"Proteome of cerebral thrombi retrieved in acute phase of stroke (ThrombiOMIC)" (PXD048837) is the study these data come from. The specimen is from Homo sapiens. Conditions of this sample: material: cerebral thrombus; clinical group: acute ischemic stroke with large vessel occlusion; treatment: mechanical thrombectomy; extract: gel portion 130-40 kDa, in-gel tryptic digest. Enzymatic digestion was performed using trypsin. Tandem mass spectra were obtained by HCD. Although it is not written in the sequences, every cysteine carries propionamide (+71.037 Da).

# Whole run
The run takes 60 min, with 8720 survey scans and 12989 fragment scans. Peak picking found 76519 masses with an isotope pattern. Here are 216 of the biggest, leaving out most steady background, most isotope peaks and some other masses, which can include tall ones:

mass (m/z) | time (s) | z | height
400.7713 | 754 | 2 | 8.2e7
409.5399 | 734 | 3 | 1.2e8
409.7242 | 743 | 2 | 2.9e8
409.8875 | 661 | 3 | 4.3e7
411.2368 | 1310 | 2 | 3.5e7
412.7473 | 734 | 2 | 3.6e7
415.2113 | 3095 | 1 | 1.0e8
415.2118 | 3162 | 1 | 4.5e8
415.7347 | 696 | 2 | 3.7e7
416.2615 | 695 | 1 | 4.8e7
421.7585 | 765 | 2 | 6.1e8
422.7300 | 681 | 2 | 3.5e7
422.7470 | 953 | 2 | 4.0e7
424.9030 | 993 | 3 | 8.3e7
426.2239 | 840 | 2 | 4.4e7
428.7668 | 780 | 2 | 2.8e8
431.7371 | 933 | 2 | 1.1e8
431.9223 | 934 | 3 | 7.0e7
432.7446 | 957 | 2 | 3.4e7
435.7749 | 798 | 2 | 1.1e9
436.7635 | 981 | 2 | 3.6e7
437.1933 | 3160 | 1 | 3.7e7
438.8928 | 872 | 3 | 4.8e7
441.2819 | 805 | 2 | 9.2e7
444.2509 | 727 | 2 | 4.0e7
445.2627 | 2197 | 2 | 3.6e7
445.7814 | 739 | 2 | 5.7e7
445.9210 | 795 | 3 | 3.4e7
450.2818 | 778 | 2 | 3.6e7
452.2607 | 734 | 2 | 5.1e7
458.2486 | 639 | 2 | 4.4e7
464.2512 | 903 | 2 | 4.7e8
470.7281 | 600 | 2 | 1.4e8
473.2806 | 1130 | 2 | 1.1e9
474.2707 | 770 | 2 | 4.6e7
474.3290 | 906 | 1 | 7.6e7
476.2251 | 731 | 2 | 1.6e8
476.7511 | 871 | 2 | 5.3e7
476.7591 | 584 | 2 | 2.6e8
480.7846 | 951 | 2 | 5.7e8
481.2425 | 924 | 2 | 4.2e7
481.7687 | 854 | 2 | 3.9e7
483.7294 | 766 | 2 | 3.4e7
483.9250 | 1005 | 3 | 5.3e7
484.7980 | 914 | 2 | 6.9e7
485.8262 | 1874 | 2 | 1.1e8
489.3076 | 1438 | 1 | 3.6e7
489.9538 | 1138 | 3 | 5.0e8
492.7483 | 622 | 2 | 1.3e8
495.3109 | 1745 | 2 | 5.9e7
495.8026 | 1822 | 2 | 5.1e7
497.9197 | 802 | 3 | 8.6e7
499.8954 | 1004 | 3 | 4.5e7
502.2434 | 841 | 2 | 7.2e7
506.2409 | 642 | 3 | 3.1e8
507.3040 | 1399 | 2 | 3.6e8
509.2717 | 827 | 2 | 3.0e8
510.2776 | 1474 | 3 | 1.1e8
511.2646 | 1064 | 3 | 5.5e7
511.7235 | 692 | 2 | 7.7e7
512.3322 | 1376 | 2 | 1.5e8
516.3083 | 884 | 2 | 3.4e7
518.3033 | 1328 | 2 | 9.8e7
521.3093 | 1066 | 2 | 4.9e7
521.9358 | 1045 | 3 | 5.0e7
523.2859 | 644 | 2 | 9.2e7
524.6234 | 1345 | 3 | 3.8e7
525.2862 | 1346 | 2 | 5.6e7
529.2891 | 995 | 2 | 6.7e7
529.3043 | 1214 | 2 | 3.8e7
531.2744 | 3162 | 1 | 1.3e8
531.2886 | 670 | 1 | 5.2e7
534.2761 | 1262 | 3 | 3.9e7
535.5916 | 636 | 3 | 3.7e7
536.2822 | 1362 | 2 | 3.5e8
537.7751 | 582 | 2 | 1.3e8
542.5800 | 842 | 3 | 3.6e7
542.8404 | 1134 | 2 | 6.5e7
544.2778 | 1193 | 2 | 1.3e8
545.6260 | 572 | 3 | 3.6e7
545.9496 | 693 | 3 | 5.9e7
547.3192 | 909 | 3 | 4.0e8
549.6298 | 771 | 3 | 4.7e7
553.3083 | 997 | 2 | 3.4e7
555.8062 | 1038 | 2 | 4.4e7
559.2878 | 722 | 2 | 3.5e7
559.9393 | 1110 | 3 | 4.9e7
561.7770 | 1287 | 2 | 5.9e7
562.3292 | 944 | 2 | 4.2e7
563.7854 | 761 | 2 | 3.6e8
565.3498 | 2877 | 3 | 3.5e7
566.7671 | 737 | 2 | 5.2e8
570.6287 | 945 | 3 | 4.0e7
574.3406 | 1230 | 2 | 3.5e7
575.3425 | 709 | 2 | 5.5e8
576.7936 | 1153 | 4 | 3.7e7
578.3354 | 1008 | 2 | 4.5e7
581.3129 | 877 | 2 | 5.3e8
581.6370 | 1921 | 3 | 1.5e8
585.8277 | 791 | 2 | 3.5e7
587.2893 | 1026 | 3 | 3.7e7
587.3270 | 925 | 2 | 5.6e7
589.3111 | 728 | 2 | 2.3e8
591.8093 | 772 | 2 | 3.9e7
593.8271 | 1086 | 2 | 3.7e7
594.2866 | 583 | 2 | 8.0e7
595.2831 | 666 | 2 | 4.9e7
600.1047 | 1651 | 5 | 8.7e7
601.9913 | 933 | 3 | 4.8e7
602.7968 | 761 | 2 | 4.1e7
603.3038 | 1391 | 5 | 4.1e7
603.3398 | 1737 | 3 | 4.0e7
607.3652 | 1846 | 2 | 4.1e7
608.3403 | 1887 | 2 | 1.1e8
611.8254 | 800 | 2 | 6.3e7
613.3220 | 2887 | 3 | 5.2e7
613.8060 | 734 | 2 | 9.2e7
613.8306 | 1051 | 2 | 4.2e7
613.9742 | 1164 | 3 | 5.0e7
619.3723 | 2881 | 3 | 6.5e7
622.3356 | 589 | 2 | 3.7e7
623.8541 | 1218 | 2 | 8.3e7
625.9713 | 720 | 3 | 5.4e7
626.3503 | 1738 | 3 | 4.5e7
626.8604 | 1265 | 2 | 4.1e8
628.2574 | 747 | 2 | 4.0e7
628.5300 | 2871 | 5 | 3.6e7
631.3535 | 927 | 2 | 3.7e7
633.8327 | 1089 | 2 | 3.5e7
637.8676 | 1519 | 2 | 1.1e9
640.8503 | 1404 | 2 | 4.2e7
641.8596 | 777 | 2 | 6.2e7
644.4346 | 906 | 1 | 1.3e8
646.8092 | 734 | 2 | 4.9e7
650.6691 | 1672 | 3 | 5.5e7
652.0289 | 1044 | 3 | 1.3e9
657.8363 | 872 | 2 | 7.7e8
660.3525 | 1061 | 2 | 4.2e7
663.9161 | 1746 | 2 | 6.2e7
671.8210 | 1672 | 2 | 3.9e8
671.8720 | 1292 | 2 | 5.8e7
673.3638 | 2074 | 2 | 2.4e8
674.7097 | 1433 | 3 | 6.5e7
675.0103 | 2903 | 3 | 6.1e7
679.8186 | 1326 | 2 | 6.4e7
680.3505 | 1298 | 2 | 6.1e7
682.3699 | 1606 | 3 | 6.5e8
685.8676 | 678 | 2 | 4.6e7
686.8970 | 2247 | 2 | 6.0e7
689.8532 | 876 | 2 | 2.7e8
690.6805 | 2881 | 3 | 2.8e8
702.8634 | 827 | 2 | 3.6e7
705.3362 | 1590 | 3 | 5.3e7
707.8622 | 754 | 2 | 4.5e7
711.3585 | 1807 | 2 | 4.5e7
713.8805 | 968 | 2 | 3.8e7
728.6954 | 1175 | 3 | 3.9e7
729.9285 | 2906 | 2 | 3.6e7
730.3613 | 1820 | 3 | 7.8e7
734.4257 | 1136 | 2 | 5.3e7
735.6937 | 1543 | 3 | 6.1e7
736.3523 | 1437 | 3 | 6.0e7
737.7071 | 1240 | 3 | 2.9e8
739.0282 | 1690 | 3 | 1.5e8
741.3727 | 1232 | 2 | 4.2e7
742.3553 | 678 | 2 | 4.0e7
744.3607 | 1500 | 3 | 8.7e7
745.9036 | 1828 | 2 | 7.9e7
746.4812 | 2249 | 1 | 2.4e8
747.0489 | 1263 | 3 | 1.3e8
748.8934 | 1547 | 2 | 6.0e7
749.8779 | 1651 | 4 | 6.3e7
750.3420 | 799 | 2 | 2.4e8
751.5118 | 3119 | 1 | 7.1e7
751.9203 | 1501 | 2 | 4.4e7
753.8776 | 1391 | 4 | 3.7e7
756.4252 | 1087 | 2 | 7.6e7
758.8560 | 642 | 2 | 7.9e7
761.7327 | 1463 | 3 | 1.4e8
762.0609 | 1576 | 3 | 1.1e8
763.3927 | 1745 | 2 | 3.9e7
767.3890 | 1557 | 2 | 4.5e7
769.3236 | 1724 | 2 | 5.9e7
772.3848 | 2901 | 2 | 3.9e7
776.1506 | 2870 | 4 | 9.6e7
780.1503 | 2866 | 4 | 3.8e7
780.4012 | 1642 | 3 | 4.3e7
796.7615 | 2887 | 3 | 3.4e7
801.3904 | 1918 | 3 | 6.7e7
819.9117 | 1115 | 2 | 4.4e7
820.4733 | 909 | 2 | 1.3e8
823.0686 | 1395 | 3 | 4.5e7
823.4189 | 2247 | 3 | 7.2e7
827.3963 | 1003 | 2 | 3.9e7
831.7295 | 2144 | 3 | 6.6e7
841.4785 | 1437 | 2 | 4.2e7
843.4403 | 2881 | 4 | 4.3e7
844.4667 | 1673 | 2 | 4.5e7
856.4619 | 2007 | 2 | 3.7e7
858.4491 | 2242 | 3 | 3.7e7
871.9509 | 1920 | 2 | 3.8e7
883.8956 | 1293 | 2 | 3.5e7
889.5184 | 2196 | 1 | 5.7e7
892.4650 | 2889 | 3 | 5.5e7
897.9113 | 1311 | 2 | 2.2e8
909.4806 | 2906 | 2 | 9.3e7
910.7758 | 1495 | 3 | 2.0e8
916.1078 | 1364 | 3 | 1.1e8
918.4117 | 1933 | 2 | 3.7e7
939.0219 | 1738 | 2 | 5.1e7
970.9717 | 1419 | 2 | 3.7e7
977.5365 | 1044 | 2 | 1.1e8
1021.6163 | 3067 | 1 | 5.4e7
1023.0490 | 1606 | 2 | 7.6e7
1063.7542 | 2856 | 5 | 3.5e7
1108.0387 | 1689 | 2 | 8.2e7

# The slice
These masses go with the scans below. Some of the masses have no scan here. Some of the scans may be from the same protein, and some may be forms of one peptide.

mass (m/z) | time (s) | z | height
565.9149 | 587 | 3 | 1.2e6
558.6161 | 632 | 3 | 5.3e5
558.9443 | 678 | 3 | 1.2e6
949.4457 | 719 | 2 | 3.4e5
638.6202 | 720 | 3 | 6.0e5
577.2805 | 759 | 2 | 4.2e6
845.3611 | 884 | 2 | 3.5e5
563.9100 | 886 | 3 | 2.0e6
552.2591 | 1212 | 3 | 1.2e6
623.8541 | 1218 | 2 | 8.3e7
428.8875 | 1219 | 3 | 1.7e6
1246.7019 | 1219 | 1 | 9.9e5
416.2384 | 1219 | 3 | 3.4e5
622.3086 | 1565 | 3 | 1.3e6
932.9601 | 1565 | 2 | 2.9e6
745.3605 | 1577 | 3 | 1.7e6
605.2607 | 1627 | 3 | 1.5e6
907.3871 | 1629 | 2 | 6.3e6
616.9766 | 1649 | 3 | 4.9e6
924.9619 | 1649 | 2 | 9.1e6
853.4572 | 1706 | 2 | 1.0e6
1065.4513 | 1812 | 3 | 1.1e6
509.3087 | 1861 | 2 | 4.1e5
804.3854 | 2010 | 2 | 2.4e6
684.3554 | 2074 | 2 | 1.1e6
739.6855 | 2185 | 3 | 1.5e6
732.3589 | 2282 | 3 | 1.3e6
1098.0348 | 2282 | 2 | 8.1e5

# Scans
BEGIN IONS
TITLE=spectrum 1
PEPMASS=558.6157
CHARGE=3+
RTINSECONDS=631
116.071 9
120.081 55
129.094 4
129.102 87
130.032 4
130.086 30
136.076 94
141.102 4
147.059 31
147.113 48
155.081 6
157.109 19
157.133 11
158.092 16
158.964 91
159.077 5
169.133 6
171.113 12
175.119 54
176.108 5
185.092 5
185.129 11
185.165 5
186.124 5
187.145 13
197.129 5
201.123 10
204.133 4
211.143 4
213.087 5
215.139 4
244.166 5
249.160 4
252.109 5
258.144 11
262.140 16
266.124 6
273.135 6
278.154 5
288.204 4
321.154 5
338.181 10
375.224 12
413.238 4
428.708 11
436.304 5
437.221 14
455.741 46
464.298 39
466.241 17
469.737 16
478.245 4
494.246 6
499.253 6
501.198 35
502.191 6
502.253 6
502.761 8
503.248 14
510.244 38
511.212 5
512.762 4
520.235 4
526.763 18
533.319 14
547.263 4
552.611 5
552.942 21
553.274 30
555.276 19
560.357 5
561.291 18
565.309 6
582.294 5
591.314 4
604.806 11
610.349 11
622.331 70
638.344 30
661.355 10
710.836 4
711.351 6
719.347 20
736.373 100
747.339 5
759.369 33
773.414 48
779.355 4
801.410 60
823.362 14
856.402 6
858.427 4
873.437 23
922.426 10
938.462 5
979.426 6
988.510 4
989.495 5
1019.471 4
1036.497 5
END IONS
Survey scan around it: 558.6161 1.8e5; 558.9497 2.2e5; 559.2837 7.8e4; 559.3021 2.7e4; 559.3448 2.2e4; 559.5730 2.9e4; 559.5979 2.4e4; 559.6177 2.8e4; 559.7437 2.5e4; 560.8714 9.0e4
Putative peptide: RPPLCYHNGVQYR (confidence 99%)
Protein: Thrombospondin-1 (THBS1, P07996)
Fragment matches: y1 = 175.119, y2 = 338.181, y3 = 466.241, y4 = 565.309, y5 = 622.331, y6 = 736.373, y7 = 873.437, y7²⁺ = 437.221, y8 = 1036.497, y11²⁺ = 710.836, y12²⁺ = 759.369, b3²⁺ = 176.108, b4 = 464.298, b5 = 638.344, b6 = 801.410, b7 = 938.462, b7²⁺ = 469.737, b8²⁺ = 526.763, b10²⁺ = 604.806, y1-H2O = 157.109, y1-NH3 = 158.092, y2-NH3 = 321.154, y6-NH3 = 719.347, y7-NH3 = 856.402, y7-NH3²⁺ = 428.708, y8-NH3 = 1019.471, a4 = 436.304, a5 = 610.349, a6 = 773.414, precursor-H2O³⁺ = 552.611, precursor-NH3³⁺ = 552.942, PL internal = 211.143, HN internal = 252.109, imm(Y) = 136.076, precursor-NH3³⁺ iso1 = 553.274

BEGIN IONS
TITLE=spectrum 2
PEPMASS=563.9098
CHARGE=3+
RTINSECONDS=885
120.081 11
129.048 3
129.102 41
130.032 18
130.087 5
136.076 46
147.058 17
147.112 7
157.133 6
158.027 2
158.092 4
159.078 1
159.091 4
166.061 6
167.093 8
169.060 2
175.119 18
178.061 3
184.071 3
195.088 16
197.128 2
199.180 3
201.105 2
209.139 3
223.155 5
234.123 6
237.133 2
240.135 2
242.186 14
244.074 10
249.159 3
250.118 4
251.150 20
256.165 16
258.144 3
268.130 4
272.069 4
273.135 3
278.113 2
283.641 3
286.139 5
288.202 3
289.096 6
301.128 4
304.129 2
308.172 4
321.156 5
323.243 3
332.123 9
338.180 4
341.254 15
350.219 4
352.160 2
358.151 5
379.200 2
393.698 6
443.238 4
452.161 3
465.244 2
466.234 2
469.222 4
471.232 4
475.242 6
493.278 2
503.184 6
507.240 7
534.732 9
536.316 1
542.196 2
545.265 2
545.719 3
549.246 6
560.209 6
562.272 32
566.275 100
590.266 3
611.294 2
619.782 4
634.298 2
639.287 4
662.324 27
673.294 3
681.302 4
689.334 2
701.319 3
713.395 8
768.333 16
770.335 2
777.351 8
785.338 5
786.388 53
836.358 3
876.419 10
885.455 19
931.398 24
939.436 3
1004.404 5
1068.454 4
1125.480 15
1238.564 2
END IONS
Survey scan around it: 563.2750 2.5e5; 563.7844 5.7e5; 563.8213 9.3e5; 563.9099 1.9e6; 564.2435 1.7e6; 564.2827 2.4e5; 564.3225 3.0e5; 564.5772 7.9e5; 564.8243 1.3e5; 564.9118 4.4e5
Putative peptide: CNYLGHYSDPMYR (confidence 99%)
Protein: Thrombospondin-1 (THBS1, P07996)
Fragment matches: y1 = 175.119, y2 = 338.180, y3 = 469.222, y4 = 566.275, y4²⁺ = 283.641, y5 = 681.302, y6 = 768.333, y7 = 931.398, y8 = 1068.454, y8²⁺ = 534.732, y9 = 1125.480, y10 = 1238.564, y10²⁺ = 619.782, y11²⁺ = 701.319, b2 = 289.096, b3 = 452.161, y1-NH3 = 158.092, y2-NH3 = 321.156, y4-NH3 = 549.246, b2-NH3 = 272.069, a1 = 147.058, LGH internal = 308.172, GHY internal = 358.151, YLGH internal = 471.232, HYSD internal = 503.184, imm(Y) = 136.076

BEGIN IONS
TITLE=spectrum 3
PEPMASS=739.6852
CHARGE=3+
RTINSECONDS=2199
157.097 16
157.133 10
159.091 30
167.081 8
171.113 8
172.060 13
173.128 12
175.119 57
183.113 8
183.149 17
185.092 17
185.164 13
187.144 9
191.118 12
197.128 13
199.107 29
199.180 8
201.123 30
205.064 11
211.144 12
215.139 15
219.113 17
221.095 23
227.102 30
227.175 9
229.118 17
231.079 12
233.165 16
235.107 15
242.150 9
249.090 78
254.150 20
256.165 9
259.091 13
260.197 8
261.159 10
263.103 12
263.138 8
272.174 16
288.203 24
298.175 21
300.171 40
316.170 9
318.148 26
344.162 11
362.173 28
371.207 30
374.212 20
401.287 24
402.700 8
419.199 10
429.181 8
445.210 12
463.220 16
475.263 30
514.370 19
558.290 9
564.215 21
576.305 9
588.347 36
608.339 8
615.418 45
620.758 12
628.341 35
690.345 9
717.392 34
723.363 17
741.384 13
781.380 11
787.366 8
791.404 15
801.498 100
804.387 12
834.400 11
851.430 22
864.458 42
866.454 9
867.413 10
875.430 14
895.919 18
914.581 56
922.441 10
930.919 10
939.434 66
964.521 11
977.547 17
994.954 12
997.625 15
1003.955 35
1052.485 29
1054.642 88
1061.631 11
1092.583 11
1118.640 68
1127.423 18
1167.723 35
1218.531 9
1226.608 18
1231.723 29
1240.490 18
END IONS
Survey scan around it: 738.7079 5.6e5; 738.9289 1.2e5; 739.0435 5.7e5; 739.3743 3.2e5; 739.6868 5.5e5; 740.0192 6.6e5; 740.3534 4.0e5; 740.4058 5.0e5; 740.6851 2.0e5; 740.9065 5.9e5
Putative peptide: IPESGGDNSVFDIFELTGAAR + a sodium ion in place of a proton (+21.982 Da) (site open) (confidence 90%)
Protein: Thrombospondin-1 (THBS1, P07996)
Fragment matches: y1 = 175.119, y4 = 374.212, y5 = 475.263, y6 = 588.347, y7 = 717.392, y8 = 864.458, y9 = 977.547, y10 = 1092.583, y16²⁺ = 867.413, y17²⁺ = 895.919, y18²⁺ = 939.434, y19²⁺ = 1003.955, y20²⁺ = 1052.485, b2 = 211.144, b12 = 1240.490, y3-NH3 = 300.171, y18-NH3²⁺ = 930.919, y19-H2O²⁺ = 994.954, a2 = 183.149, VFD internal = 362.173

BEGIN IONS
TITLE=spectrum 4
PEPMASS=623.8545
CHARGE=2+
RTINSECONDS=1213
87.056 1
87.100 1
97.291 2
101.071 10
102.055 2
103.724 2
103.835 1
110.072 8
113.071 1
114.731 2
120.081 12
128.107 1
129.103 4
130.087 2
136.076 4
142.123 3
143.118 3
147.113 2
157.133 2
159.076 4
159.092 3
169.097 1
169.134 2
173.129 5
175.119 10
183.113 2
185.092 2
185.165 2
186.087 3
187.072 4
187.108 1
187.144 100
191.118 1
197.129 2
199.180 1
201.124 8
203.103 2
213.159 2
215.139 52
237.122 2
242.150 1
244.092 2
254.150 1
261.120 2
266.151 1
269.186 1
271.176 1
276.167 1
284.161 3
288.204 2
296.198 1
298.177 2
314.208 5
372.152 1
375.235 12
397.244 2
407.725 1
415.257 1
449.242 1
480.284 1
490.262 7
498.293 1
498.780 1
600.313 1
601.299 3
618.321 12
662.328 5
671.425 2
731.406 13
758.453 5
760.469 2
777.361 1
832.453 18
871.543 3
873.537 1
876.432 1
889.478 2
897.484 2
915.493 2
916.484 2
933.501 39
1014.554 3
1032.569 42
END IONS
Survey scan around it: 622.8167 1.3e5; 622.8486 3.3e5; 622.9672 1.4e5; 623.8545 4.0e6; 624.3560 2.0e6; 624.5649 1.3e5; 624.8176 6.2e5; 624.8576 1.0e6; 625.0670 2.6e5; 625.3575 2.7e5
Putative peptide: TIVTTLQDSIR (confidence 99%)
Protein: Thrombospondin-1 (THBS1, P07996)
Fragment matches: y1 = 175.119, y2 = 288.204, y3 = 375.235, y4 = 490.262, y5 = 618.321, y6 = 731.406, y7 = 832.453, y8 = 933.501, y9 = 1032.569, b2 = 215.139, b3 = 314.208, b4 = 415.257, y2-NH3 = 271.176, y5-H2O = 600.313, y5-NH3 = 601.299, y7-H2O²⁺ = 407.725, y8-H2O = 915.493, y9-H2O = 1014.554, b2-H2O = 197.129, b3-H2O = 296.198, b4-H2O = 397.244, b5-H2O = 498.293, a2 = 187.144, VT-CO internal = 173.129, VT-H2O internal = 183.113, TT-H2O internal = 185.092, IV-CO internal = 185.165, VT internal = 201.124, TT internal = 203.103, IV internal = 213.159, LQ internal = 242.150, QD internal = 244.092, imm(Q) = 101.071

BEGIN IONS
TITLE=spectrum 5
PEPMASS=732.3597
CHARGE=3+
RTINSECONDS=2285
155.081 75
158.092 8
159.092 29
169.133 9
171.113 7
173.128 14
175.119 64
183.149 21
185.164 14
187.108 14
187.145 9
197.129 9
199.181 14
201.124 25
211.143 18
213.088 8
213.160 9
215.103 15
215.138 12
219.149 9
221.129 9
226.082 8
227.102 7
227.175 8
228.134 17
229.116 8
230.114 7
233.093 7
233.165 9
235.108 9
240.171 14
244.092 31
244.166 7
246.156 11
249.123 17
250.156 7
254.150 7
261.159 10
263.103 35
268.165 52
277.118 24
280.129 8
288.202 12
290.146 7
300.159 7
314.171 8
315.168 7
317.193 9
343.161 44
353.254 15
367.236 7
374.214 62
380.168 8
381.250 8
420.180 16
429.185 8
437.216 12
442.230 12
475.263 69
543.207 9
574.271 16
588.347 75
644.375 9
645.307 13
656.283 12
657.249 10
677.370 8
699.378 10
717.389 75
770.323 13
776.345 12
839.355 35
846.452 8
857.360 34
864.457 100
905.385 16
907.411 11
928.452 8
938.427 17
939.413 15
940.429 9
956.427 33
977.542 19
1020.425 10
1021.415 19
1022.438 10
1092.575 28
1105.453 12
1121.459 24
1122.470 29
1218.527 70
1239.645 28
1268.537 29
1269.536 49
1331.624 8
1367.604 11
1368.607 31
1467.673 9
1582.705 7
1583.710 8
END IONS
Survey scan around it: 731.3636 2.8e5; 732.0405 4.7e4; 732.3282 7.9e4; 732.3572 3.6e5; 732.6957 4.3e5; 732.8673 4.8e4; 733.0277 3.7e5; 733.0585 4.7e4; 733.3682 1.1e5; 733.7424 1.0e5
Against scan 3, this peptide measures about 21.98 Da lighter. Recurring here: that scan's y1, y4, y5, y6, y7, y8, y9 and y10. Shifted by that mass, divided by the ion's charge: scan 3's b12 to 1218.527, y18²⁺ to 928.452.
Putative peptide: IPESGGDNSVFDIFELTGAAR (confidence 99%)
Protein: Thrombospondin-1 (THBS1, P07996)
Fragment matches: y1 = 175.119, y2 = 246.156, y3 = 317.193, y4 = 374.214, y5 = 475.263, y6 = 588.347, y7 = 717.389, y8 = 864.457, y9 = 977.542, y10 = 1092.575, y11 = 1239.645, y18²⁺ = 928.452, b2 = 211.143, b7 = 656.283, b8 = 770.323, b9 = 857.360, b10 = 956.427, b12 = 1218.527, b13 = 1331.624, y1-NH3 = 158.092, y7-H2O = 699.378, y8-H2O = 846.452, b9-H2O = 839.355, b10-H2O = 938.427, b10-NH3 = 939.413, a2 = 183.149, SV internal = 187.108, LT-CO internal = 187.145, LT-H2O internal = 197.129, DI-CO internal = 201.124, LT internal = 215.138, PE internal = 227.102, DI internal = 229.116, TGA internal = 230.114, IF-CO internal = 233.165, FD-CO internal = 235.108, FE-CO internal = 249.123, IF internal = 261.159, FD internal = 263.103, FE internal = 277.118, PESGGD internal = 543.207

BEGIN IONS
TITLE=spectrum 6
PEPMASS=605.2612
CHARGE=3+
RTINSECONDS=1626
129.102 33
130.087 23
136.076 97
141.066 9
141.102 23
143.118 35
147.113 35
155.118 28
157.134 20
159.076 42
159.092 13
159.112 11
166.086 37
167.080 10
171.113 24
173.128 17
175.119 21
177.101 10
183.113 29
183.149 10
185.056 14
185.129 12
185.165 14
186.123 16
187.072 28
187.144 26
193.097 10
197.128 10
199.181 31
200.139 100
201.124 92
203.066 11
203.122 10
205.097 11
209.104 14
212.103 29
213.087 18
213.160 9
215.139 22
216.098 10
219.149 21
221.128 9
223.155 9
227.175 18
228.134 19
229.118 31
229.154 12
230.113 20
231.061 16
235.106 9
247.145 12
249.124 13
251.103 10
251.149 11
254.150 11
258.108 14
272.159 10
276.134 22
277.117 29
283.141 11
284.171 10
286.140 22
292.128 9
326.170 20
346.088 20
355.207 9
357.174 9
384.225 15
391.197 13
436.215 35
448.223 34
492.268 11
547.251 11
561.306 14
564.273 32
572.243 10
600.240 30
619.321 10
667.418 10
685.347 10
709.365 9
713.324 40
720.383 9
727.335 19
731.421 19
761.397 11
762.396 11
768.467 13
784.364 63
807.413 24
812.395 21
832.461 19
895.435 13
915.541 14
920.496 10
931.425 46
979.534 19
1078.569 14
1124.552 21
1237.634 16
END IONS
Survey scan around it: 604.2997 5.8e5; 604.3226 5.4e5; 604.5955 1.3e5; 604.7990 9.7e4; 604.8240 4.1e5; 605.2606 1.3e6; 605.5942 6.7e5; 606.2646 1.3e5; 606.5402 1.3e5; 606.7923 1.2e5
Putative peptide: DDDYAGFVFGYQSSSR (confidence 99%)
Protein: Thrombospondin-1 (THBS1, P07996) (or a close relative)
Fragment matches: y1 = 175.119, y4 = 436.215, y5 = 564.273, y6 = 727.335, y7 = 784.364, y8 = 931.425, b2 = 231.061, b3 = 346.088, y5-NH3 = 547.251, a2 = 203.066, imm(Y) = 136.076
Apparently also in the isolation window: DIFTGLIGPM[Oxidation]K [z=2] - y1 = 147.113, b2 = 229.118, y4 = 448.223, y5 = 561.306, y8 = 832.461, y9 = 979.534

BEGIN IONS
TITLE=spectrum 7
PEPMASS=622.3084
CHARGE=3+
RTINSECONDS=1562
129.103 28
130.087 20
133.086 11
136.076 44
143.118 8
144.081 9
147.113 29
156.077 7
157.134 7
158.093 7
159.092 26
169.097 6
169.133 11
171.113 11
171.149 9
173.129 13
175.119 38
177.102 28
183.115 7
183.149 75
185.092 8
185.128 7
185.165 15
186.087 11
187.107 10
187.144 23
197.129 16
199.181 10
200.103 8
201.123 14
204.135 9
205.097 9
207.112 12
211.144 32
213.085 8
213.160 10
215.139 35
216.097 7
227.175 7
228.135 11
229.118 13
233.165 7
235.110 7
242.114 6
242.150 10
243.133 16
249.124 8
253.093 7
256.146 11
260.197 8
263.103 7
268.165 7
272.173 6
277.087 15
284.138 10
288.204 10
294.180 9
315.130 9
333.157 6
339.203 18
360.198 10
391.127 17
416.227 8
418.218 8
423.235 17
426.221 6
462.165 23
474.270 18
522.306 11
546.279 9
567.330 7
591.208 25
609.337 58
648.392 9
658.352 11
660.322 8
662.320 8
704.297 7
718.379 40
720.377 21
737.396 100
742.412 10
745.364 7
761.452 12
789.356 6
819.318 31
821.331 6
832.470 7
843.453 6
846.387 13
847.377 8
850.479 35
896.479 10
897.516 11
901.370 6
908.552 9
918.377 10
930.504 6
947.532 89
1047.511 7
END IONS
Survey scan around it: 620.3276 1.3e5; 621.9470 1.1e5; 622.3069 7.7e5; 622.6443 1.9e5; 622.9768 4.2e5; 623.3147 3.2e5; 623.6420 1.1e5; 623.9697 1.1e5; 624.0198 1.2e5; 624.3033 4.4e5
Putative peptide: M[Oxidation]ENAELDVPIQSVFTR (confidence 99%)
Protein: Thrombospondin-1 (THBS1, P07996)
Fragment matches: y1 = 175.119, y3 = 423.235, y4 = 522.306, y5 = 609.337, y6 = 737.396, y7 = 850.479, y8 = 947.532, y8²⁺ = 474.270, b2 = 277.087, b3 = 391.127, b4 = 462.165, b5 = 591.208, b6 = 704.297, b7 = 819.318, y1-NH3 = 158.093, y6-H2O²⁺ = 360.198, y7-H2O = 832.470, y8-NH3 = 930.504, ENA internal = 315.130, PIQ internal = 339.203

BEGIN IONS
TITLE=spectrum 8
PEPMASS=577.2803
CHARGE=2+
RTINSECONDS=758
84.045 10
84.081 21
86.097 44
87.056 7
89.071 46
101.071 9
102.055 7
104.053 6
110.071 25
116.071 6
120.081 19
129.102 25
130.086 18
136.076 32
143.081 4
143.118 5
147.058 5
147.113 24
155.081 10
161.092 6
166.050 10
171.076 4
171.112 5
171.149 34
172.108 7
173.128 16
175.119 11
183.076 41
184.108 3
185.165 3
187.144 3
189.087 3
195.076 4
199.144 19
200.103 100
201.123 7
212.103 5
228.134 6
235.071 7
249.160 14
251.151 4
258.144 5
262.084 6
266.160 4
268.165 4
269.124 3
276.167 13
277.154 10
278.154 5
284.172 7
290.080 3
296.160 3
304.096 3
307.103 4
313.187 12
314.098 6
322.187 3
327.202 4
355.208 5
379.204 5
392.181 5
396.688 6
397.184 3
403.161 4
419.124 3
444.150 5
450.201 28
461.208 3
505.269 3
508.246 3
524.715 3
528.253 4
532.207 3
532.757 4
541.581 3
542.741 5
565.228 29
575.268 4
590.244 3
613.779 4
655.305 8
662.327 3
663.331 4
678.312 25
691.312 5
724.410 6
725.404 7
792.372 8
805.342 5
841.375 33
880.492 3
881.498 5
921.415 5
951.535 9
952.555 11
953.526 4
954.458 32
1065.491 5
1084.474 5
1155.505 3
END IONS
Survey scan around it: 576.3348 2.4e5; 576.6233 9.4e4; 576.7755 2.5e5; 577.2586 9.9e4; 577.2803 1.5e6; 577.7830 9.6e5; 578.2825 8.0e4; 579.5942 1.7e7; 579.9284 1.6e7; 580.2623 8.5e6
Putative peptide: AQLYIDCEK (confidence 99%)
Protein: Thrombospondin-1 (THBS1, P07996)
Fragment matches: y1 = 147.113, y3 = 450.201, y4 = 565.228, y5 = 678.312, y6 = 841.375, y7 = 954.458, b2 = 200.103, b3 = 313.187, y1-H2O = 129.102, y1-NH3 = 130.086, y2-H2O = 258.144, y8-NH3 = 1065.491, y8-H2O²⁺ = 532.757, b2-NH3 = 183.076, b3-NH3 = 296.160, a2 = 172.108, LY-CO internal = 249.160, DC-CO internal = 262.084, LY internal = 277.154, DC internal = 290.080, CE internal = 304.096, YID internal = 392.181, DCE internal = 419.124, LYID internal = 505.269, IDCE internal = 532.207, imm(E-H2O) = 84.045, imm(K-NH3) = 84.081, imm(L/I) = 86.097, imm(Q) = 101.071, imm(E) = 102.055, imm(Y) = 136.076

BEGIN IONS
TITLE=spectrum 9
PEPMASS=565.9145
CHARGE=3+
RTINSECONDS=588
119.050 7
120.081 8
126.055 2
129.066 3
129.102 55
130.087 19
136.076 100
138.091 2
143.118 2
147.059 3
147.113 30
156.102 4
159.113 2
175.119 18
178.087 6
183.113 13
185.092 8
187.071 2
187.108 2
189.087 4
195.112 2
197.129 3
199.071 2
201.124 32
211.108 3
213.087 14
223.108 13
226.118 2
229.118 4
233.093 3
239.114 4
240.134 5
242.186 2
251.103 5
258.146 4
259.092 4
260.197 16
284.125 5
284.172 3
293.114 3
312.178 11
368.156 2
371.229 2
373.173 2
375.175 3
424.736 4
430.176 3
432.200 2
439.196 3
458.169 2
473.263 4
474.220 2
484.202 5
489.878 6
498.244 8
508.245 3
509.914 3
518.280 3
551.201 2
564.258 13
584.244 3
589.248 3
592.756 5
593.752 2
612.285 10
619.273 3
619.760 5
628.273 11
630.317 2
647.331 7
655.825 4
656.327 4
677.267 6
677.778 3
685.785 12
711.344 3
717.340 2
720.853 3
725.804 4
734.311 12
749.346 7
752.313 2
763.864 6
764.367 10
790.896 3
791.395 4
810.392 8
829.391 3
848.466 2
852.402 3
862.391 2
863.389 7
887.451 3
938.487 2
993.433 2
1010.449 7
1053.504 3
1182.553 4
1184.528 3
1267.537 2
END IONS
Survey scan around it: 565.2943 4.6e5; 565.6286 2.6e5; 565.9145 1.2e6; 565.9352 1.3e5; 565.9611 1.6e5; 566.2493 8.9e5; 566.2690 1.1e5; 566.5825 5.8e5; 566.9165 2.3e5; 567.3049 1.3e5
Putative peptide: EVPDACFNHNGEHR (confidence 99%)
Protein: Thrombospondin-1 (THBS1, P07996)
Fragment matches: y1 = 175.119, y2 = 312.178, y4 = 498.244, y5 = 612.285, y6 = 749.346, y6²⁺ = 375.175, y7 = 863.389, y7²⁺ = 432.200, y8 = 1010.449, y9²⁺ = 592.756, y11²⁺ = 685.785, y12²⁺ = 734.311, y12³⁺ = 489.878, b2 = 229.118, y8-NH3 = 993.433, y9-NH3²⁺ = 584.244, y10-H2O²⁺ = 619.273, y11-NH3²⁺ = 677.267, y12-NH3²⁺ = 725.804, b2-H2O = 211.108, b13-H2O²⁺ = 752.313, a2 = 201.124, PDA internal = 284.125, PDAC internal = 458.169, imm(F) = 120.081

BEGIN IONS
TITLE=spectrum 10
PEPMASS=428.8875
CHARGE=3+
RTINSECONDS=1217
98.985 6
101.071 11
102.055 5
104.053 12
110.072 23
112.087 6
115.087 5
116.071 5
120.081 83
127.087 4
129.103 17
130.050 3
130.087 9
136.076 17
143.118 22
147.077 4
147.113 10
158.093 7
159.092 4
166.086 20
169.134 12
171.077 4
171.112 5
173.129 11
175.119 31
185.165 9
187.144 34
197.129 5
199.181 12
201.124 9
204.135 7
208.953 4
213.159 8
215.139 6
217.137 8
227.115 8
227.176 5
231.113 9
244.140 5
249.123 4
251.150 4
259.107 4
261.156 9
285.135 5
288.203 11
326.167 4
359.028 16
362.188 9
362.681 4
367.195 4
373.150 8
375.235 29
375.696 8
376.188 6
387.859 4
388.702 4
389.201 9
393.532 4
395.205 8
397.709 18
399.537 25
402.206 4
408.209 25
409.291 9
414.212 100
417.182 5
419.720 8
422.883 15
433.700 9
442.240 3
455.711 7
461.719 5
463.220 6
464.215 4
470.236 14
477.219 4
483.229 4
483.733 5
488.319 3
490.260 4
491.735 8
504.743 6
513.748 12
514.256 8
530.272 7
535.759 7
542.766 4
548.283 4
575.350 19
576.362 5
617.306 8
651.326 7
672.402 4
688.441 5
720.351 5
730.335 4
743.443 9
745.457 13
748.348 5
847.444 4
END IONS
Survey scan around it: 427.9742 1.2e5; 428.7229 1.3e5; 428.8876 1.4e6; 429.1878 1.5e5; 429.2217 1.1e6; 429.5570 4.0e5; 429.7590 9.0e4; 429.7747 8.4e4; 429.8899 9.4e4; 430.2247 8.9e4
Putative peptide: TIVTTLQDSIR with a calcium ion in place of two protons (+37.947 Da) (unlocalised) (confidence 35%)
Protein: Thrombospondin-1 (THBS1, P07996), if the peptide is right
Fragment matches: y1 = 175.119, y2 = 288.203, y3 = 375.235, y9²⁺ = 535.759, y10³⁺ = 395.205, b2 = 215.139, y1-NH3 = 158.093, y8-H2O²⁺ = 477.219, b2-H2O = 197.129, a2 = 187.144, precursor-H2O³⁺ = 422.883, imm(Q) = 101.071, imm(R-NH3) = 112.087

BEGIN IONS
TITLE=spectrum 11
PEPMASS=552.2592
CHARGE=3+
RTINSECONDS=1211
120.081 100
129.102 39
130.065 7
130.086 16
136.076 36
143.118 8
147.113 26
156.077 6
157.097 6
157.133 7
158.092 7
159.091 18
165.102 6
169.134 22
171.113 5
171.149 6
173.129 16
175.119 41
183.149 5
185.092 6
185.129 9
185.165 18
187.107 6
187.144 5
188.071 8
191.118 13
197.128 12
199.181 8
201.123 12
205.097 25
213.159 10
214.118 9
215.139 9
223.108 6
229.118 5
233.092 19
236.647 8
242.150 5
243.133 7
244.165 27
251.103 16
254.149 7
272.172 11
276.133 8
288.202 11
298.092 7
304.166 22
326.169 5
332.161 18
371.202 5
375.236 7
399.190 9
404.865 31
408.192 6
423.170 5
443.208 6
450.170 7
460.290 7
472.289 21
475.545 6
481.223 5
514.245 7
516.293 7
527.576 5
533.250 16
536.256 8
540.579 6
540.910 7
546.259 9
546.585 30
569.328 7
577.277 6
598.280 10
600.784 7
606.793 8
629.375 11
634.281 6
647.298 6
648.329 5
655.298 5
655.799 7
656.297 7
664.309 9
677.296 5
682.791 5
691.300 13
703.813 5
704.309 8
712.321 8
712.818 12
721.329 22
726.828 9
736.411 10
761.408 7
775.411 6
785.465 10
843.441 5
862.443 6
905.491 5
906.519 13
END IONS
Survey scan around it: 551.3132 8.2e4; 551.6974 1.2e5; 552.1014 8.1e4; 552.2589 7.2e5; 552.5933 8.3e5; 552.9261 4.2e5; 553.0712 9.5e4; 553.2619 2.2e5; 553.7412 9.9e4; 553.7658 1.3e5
Putative peptide: no confident match

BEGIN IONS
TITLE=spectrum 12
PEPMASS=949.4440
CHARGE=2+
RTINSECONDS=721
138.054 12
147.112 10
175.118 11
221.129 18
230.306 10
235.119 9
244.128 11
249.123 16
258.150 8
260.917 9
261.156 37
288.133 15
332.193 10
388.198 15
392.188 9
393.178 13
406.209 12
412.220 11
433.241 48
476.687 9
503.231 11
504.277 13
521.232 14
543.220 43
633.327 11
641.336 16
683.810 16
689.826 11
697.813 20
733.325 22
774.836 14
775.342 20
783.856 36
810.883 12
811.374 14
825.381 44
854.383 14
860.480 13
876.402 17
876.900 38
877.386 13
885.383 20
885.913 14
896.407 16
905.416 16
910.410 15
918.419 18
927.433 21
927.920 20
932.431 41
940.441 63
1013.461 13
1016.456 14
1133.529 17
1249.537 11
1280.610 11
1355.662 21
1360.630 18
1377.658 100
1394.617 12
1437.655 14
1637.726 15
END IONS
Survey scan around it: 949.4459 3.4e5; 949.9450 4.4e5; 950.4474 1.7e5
Putative peptide: FTGSQPFGQGVEHATANK with a sodium ion in place of a proton (+21.982 Da) (unlocalised) (confidence 90%)
Protein: Thrombospondin-1 (THBS1, P07996)
Fragment matches: y1 = 147.112, y2 = 261.156, y3 = 332.193, y4 = 433.241, y5 = 504.277, y6 = 641.336, y11 = 1133.529, y12 = 1280.610, y13 = 1377.658, y16²⁺ = 825.381, b2 = 249.123, b4 = 393.178, b5 = 521.232, b13 = 1394.617, b13²⁺ = 697.813, b14²⁺ = 733.325, b15²⁺ = 783.856, b16 = 1637.726, b17²⁺ = 876.402, y2-NH3 = 244.128, y7-NH3 = 775.342, y13-NH3 = 1360.630, b3-H2O = 288.133, b5-H2O = 503.231, b9-H2O = 932.431, b15-H2O²⁺ = 774.836, a2 = 221.129, precursor-H2O²⁺ = 940.441

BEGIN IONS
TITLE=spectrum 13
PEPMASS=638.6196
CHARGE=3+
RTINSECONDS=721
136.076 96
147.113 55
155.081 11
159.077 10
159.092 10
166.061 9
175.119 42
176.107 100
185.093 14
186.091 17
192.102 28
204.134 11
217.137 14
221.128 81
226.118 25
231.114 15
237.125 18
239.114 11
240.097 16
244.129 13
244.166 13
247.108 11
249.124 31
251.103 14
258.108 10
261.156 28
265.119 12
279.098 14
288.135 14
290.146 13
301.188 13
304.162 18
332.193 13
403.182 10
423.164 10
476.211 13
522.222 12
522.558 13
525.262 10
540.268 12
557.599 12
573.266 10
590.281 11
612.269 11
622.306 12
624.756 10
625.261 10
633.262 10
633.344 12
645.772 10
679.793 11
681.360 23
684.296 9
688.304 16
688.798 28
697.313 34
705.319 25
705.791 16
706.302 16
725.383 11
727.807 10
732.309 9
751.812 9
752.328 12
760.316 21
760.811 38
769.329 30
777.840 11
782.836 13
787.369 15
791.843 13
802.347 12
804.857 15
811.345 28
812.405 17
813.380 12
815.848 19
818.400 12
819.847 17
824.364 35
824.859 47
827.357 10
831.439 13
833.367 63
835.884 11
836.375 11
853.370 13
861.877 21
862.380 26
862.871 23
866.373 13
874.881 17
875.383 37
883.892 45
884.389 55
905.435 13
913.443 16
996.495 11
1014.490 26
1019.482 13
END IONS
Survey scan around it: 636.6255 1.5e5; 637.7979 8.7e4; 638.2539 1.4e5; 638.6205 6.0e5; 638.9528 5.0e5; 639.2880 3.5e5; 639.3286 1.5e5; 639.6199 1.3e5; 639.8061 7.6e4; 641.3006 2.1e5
Putative peptide: FTGSQPFGQGVEHATANK and a calcium ion in place of two protons (+37.947 Da), position not fixed by the fragments (confidence 40%)
Protein: Thrombospondin-1 (THBS1, P07996), if the peptide is right
Fragment matches: y1 = 147.113, y2 = 261.156, y3 = 332.193, y13²⁺ = 697.313, y15²⁺ = 804.857, y16²⁺ = 833.367, y17²⁺ = 883.892, b2 = 249.124, b13²⁺ = 705.791, b16²⁺ = 827.357, y2-NH3 = 244.129, y13-H2O²⁺ = 688.304, y13-NH3²⁺ = 688.798, y16-H2O²⁺ = 824.364, y16-NH3²⁺ = 824.859, y17-H2O²⁺ = 874.881, b2-H2O = 231.114, b3-H2O = 288.135, b14-H2O²⁺ = 732.309, b15-H2O²⁺ = 782.836, a2 = 221.128, y17²⁺ iso1 = 884.389

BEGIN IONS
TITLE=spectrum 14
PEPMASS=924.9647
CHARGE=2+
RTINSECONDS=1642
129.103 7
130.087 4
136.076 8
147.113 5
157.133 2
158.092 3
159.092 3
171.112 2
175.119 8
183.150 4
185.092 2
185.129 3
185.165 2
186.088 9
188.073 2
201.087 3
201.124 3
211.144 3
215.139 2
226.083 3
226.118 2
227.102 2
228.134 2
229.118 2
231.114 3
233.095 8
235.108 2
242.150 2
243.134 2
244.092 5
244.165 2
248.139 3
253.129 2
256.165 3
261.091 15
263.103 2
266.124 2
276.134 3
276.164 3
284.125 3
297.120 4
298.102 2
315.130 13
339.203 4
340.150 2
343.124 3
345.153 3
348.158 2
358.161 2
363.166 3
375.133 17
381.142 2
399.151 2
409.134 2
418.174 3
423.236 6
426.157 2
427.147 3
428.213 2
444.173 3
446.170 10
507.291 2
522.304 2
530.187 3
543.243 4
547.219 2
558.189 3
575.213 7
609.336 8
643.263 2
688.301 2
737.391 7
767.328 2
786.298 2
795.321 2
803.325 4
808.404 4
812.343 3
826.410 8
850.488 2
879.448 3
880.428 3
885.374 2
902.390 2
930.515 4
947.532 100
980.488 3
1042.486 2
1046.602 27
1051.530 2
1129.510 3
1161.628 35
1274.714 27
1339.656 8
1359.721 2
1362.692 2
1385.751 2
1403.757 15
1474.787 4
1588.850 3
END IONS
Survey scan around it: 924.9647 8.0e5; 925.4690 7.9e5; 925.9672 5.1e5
Compared with scan 7, this peptide measures about 15.99 Da lighter. The peaks in common include that scan's y1, y3, y4, y5, y6, y7 and y8. Moved by the same mass: scan 7's b2 to 261.091, b3 to 375.133, b4 to 446.170, b5 to 575.213, b6 to 688.301.
Putative peptide: MENAELDVPIQSVFTR (confidence 99%)
Protein: Thrombospondin-1 (THBS1, P07996)
Fragment matches: y1 = 175.119, y2 = 276.164, y3 = 423.236, y4 = 522.304, y5 = 609.336, y6 = 737.391, y7 = 850.488, y8 = 947.532, y9 = 1046.602, y10 = 1161.628, y11 = 1274.714, y12 = 1403.757, y13 = 1474.787, b2 = 261.091, b3 = 375.133, b4 = 446.170, b5 = 575.213, b6 = 688.301, b7 = 803.325, b8 = 902.390, y1-NH3 = 158.092, y8-NH3 = 930.515, y12-H2O = 1385.751, b5-NH3 = 558.189, b7-NH3 = 786.298, b8-NH3 = 885.374, a2 = 233.095, a4 = 418.174, a5 = 547.219, PI-CO internal = 183.150, NA internal = 186.088, AE internal = 201.087, LD-CO internal = 201.124, PI internal = 211.144, EL-CO internal = 215.139, EN-H2O internal = 226.083, LD internal = 229.118, IQ internal = 242.150, EL internal = 243.134, EN internal = 244.092, ENA-H2O internal = 297.120, ENA internal = 315.130, PIQ internal = 339.203, ELD-H2O internal = 340.150, ELD internal = 358.161, NAEL internal = 428.213, ENAE internal = 444.173

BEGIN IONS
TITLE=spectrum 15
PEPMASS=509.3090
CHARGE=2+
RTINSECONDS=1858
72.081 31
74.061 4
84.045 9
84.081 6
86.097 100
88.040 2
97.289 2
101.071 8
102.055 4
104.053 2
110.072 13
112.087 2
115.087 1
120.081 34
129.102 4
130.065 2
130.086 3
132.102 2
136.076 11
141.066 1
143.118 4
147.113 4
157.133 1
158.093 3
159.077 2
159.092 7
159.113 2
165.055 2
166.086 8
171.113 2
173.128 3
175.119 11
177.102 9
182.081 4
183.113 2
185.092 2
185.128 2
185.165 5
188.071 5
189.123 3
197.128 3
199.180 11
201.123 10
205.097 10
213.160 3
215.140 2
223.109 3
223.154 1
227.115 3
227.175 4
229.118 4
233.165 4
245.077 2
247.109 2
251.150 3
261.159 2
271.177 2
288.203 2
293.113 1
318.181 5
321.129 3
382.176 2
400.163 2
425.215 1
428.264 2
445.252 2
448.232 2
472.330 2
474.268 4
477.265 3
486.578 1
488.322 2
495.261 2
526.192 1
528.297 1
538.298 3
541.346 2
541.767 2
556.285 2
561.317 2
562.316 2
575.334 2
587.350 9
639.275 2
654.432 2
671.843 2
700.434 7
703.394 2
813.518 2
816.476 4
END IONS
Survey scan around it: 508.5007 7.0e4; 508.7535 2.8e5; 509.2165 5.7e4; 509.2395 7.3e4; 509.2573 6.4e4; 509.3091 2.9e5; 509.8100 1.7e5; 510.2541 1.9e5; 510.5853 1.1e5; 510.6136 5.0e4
Putative peptide: GFLLLAS[Formyl]LR (confidence 75%)
Protein: Thrombospondin-1 (THBS1, P07996), if the peptide is right
Fragment matches: y1 = 175.119, y2 = 288.203, y4 = 474.268, y5 = 587.350, y6 = 700.434, y7 = 813.518, b2 = 205.097, b3 = 318.181, y1-NH3 = 158.093, y2-NH3 = 271.177, a2 = 177.102, LA-CO internal = 157.133, LA internal = 185.128, LL-CO internal = 199.180, S[Formyl]L-CO internal = 201.123, LL internal = 227.175, S[Formyl]L internal = 229.118, FL-CO internal = 233.165, FL internal = 261.159, imm(L/I) = 86.097, imm(R-NH3) = 112.087, imm(F) = 120.081

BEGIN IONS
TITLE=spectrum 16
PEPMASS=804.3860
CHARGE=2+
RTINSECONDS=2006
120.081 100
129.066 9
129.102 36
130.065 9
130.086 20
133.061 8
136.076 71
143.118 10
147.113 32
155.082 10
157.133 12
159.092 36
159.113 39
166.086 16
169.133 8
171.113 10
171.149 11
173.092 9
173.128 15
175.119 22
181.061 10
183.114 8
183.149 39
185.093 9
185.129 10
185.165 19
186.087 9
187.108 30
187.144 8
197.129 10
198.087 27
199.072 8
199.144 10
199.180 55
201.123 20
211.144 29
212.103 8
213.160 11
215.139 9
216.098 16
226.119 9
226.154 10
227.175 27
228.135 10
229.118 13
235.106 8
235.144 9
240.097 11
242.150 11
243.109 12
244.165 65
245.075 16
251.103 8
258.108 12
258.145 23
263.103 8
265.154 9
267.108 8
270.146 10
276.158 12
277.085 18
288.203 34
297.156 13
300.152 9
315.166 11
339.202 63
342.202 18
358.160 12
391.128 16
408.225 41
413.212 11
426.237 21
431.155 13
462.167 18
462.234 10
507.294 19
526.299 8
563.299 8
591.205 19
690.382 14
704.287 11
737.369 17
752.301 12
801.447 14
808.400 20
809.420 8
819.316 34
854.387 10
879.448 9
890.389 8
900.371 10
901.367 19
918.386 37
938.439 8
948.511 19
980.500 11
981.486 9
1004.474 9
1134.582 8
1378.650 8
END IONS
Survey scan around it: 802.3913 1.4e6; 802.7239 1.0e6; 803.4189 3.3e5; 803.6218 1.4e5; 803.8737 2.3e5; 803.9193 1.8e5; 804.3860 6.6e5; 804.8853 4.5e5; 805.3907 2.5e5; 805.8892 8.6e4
Relative to scan 7, this peptide measures about 257.15 Da lighter. The peaks in common include that scan's b2, b3, b4, b5, b6 and b7. Moved by the same mass: that scan's y3 to 166.086 (y1 here), y4 to 265.154 (y2 here), y8 to 690.382 (y6 here).
Putative peptide: M[Oxidation]ENAELDVPIQSVF (confidence 99%)
Protein: Thrombospondin-1 (THBS1, P07996)
Fragment matches: y1 = 166.086, y2 = 265.154, y6 = 690.382, b2 = 277.085, b3 = 391.128, b4 = 462.167, b5 = 591.205, b6 = 704.287, b7 = 819.316, b8 = 918.386, y4-H2O = 462.234, b8-CH4SO = 854.387, b8-H2O = 900.371, b8-NH3 = 901.367, a8 = 890.389, imm(F) = 120.081

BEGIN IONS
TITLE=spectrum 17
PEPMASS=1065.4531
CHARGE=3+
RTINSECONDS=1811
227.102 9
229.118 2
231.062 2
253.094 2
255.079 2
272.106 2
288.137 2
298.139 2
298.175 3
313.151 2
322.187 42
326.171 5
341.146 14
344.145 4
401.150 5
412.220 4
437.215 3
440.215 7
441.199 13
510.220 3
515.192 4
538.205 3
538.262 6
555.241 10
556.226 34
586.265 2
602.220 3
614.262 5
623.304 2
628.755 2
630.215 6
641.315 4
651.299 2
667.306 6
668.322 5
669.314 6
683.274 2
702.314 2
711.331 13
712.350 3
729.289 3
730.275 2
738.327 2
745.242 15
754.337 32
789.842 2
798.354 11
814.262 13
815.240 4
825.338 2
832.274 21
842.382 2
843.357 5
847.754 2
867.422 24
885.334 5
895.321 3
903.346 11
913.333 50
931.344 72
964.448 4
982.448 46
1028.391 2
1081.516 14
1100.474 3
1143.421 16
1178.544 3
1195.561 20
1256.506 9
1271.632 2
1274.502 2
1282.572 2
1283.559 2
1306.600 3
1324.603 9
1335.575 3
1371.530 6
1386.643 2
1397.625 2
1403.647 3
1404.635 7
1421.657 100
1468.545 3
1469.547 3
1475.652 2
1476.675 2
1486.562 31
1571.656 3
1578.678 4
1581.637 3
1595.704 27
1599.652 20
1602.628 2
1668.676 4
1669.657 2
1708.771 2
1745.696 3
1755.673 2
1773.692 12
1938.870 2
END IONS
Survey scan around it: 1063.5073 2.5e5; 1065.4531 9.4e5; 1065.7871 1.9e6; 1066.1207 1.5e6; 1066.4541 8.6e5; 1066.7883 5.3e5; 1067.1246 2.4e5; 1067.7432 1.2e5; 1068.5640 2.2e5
Putative peptide: DDFDHDSVPDIDDICPENVDISETDFR (confidence 99%)
Protein: Thrombospondin-1 (THBS1, P07996)
Fragment matches: y2 = 322.187, y3 = 437.215, y4 = 538.262, y5 = 667.306, y6 = 754.337, y7 = 867.422, y8 = 982.448, y9 = 1081.516, y10 = 1195.561, y11 = 1324.603, y12 = 1421.657, y12²⁺ = 711.331, y13 = 1595.704, y13²⁺ = 798.354, y14 = 1708.771, b2 = 231.062, b5 = 630.215, b6 = 745.242, b7 = 832.274, b8 = 931.344, b9 = 1028.391, b10 = 1143.421, b11 = 1256.506, b11²⁺ = 628.755, b12 = 1371.530, b13 = 1486.562, b14 = 1599.652, b15 = 1773.692, y10-NH3 = 1178.544, y11-H2O = 1306.600, y12-H2O = 1403.647, y12-NH3 = 1404.635, y13-NH3 = 1578.678, y13-NH3²⁺ = 789.842, b7-H2O = 814.262, b8-H2O = 913.333, b13-H2O = 1468.545, b14-H2O = 1581.637, b15-H2O = 1755.673, a5 = 602.220, a8 = 903.346, a14 = 1571.656, a15 = 1745.696, PE internal = 227.102, DI internal = 229.118, DH internal = 253.094, CP internal = 272.106, IC internal = 288.137, PDI internal = 326.171, PEN internal = 341.146, DID internal = 344.145, CPE internal = 401.150, PENV internal = 440.215, PDID internal = 441.199, DFDH internal = 515.192, PENVD internal = 555.241, PDIDD internal = 556.226, PENVDI internal = 668.322, PDIDDI internal = 669.314, b13-H2O iso1 = 1469.547

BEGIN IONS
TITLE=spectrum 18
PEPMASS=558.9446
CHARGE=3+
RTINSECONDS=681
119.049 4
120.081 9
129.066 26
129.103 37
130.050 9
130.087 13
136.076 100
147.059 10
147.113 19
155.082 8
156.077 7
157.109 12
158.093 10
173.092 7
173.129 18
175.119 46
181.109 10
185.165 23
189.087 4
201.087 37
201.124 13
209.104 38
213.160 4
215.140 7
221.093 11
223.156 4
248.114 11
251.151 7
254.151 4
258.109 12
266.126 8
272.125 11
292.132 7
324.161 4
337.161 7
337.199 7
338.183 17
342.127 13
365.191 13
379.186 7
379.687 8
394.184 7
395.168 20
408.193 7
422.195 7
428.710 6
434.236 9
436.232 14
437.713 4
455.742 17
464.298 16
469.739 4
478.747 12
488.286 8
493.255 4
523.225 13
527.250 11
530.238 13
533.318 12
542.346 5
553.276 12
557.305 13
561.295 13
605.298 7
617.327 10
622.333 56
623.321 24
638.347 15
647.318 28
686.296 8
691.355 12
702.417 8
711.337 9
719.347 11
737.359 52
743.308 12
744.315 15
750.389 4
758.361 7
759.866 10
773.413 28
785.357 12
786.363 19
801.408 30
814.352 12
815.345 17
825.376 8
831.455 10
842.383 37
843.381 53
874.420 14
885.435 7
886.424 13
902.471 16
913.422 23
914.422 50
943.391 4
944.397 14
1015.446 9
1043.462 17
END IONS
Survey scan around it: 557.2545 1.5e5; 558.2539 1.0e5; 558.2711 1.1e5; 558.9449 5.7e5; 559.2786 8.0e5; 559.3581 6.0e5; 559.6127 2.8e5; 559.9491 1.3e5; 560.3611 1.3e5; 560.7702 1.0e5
Compared with scan 1, this peptide measures about 0.99 Da heavier. Shared peaks include scan 1's b4, b5, b6, b7²⁺, y1, y2 and y5. Shifted by that mass, divided by the ion's charge: scan 1's b8²⁺ to 527.250, b10²⁺ to 605.298, y6 to 737.359, y7 to 874.420, y7²⁺ to 437.713.
Putative peptide: RPPLCYHN[Deamidated]GVQYR (confidence 99%)
Protein: Thrombospondin-1 (THBS1, P07996)
Fragment matches: y1 = 175.119, y2 = 338.183, y5 = 622.333, y6 = 737.359, y7 = 874.420, y7²⁺ = 437.713, y11²⁺ = 711.337, y12²⁺ = 759.866, b4 = 464.298, b5 = 638.347, b6 = 801.408, b7²⁺ = 469.739, b8²⁺ = 527.250, b10²⁺ = 605.298, y1-H2O = 157.109, y1-NH3 = 158.093, a6 = 773.413, precursor-NH3³⁺ = 553.276, N[Deamidated]GV internal = 272.125, imm(Y) = 136.076

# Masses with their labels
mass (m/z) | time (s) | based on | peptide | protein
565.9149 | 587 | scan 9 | EVPDACFNHNGEHR | THBS1
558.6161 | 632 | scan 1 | RPPLCYHNGVQYR | THBS1
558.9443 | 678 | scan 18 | RPPLCYHN[Deamidated]GVQYR | THBS1
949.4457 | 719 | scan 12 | FTGSQPFGQGVEHATANK plus a sodium ion in place of a proton (+21.982 Da), site not determined | THBS1
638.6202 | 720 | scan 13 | FTGSQPFGQGVEHATANK plus a calcium ion in place of two protons (+37.947 Da), site not determined (only a guess) | THBS1, if the peptide is right
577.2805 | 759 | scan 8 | AQLYIDCEK | THBS1
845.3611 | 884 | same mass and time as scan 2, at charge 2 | CNYLGHYSDPMYR | THBS1
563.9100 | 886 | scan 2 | CNYLGHYSDPMYR | THBS1
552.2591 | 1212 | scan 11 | not assigned | -
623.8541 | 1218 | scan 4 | TIVTTLQDSIR | THBS1
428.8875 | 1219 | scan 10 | TIVTTLQDSIR plus a calcium ion in place of two protons (+37.947 Da), site not determined (only a guess) | THBS1, if the peptide is right
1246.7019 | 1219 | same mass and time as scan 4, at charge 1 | TIVTTLQDSIR | THBS1
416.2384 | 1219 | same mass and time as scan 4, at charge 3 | TIVTTLQDSIR | THBS1
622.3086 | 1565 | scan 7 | M[Oxidation]ENAELDVPIQSVFTR | THBS1
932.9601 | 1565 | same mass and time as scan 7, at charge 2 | M[Oxidation]ENAELDVPIQSVFTR | THBS1
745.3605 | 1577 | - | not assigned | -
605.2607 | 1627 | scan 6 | DDDYAGFVFGYQSSSR | THBS1 (or a close relative)
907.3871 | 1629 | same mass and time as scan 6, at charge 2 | DDDYAGFVFGYQSSSR | THBS1 (or a close relative)
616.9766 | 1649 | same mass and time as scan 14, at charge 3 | MENAELDVPIQSVFTR | THBS1
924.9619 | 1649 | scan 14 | MENAELDVPIQSVFTR | THBS1
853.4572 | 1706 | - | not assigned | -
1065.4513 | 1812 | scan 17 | DDFDHDSVPDIDDICPENVDISETDFR | THBS1
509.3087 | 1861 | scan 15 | GFLLLAS[Formyl]LR (uncertain) | THBS1, if the peptide is right
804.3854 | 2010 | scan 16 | M[Oxidation]ENAELDVPIQSVF | THBS1
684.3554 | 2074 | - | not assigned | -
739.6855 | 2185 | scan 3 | IPESGGDNSVFDIFELTGAAR + a sodium ion in place of a proton (+21.982 Da) (site open) | THBS1
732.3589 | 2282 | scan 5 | IPESGGDNSVFDIFELTGAAR | THBS1
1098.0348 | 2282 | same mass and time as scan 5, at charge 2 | IPESGGDNSVFDIFELTGAAR | THBS1

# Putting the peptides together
- Scans 1, 2, 3, 4, 5, 6, 7, 8, 9, 12, 14, 16, 17 and 18: 11 peptides of Thrombospondin-1 (THBS1, P07996). These scans cover residues 21-41, 165-189, 289-299, 314-326, 594-607, 624-641, 663-675, 932-958 and 1019-1034 of its 1170 residues. 1 of the peptides could also come from a close relative. Scans 10, 13 and 15 may belong here too.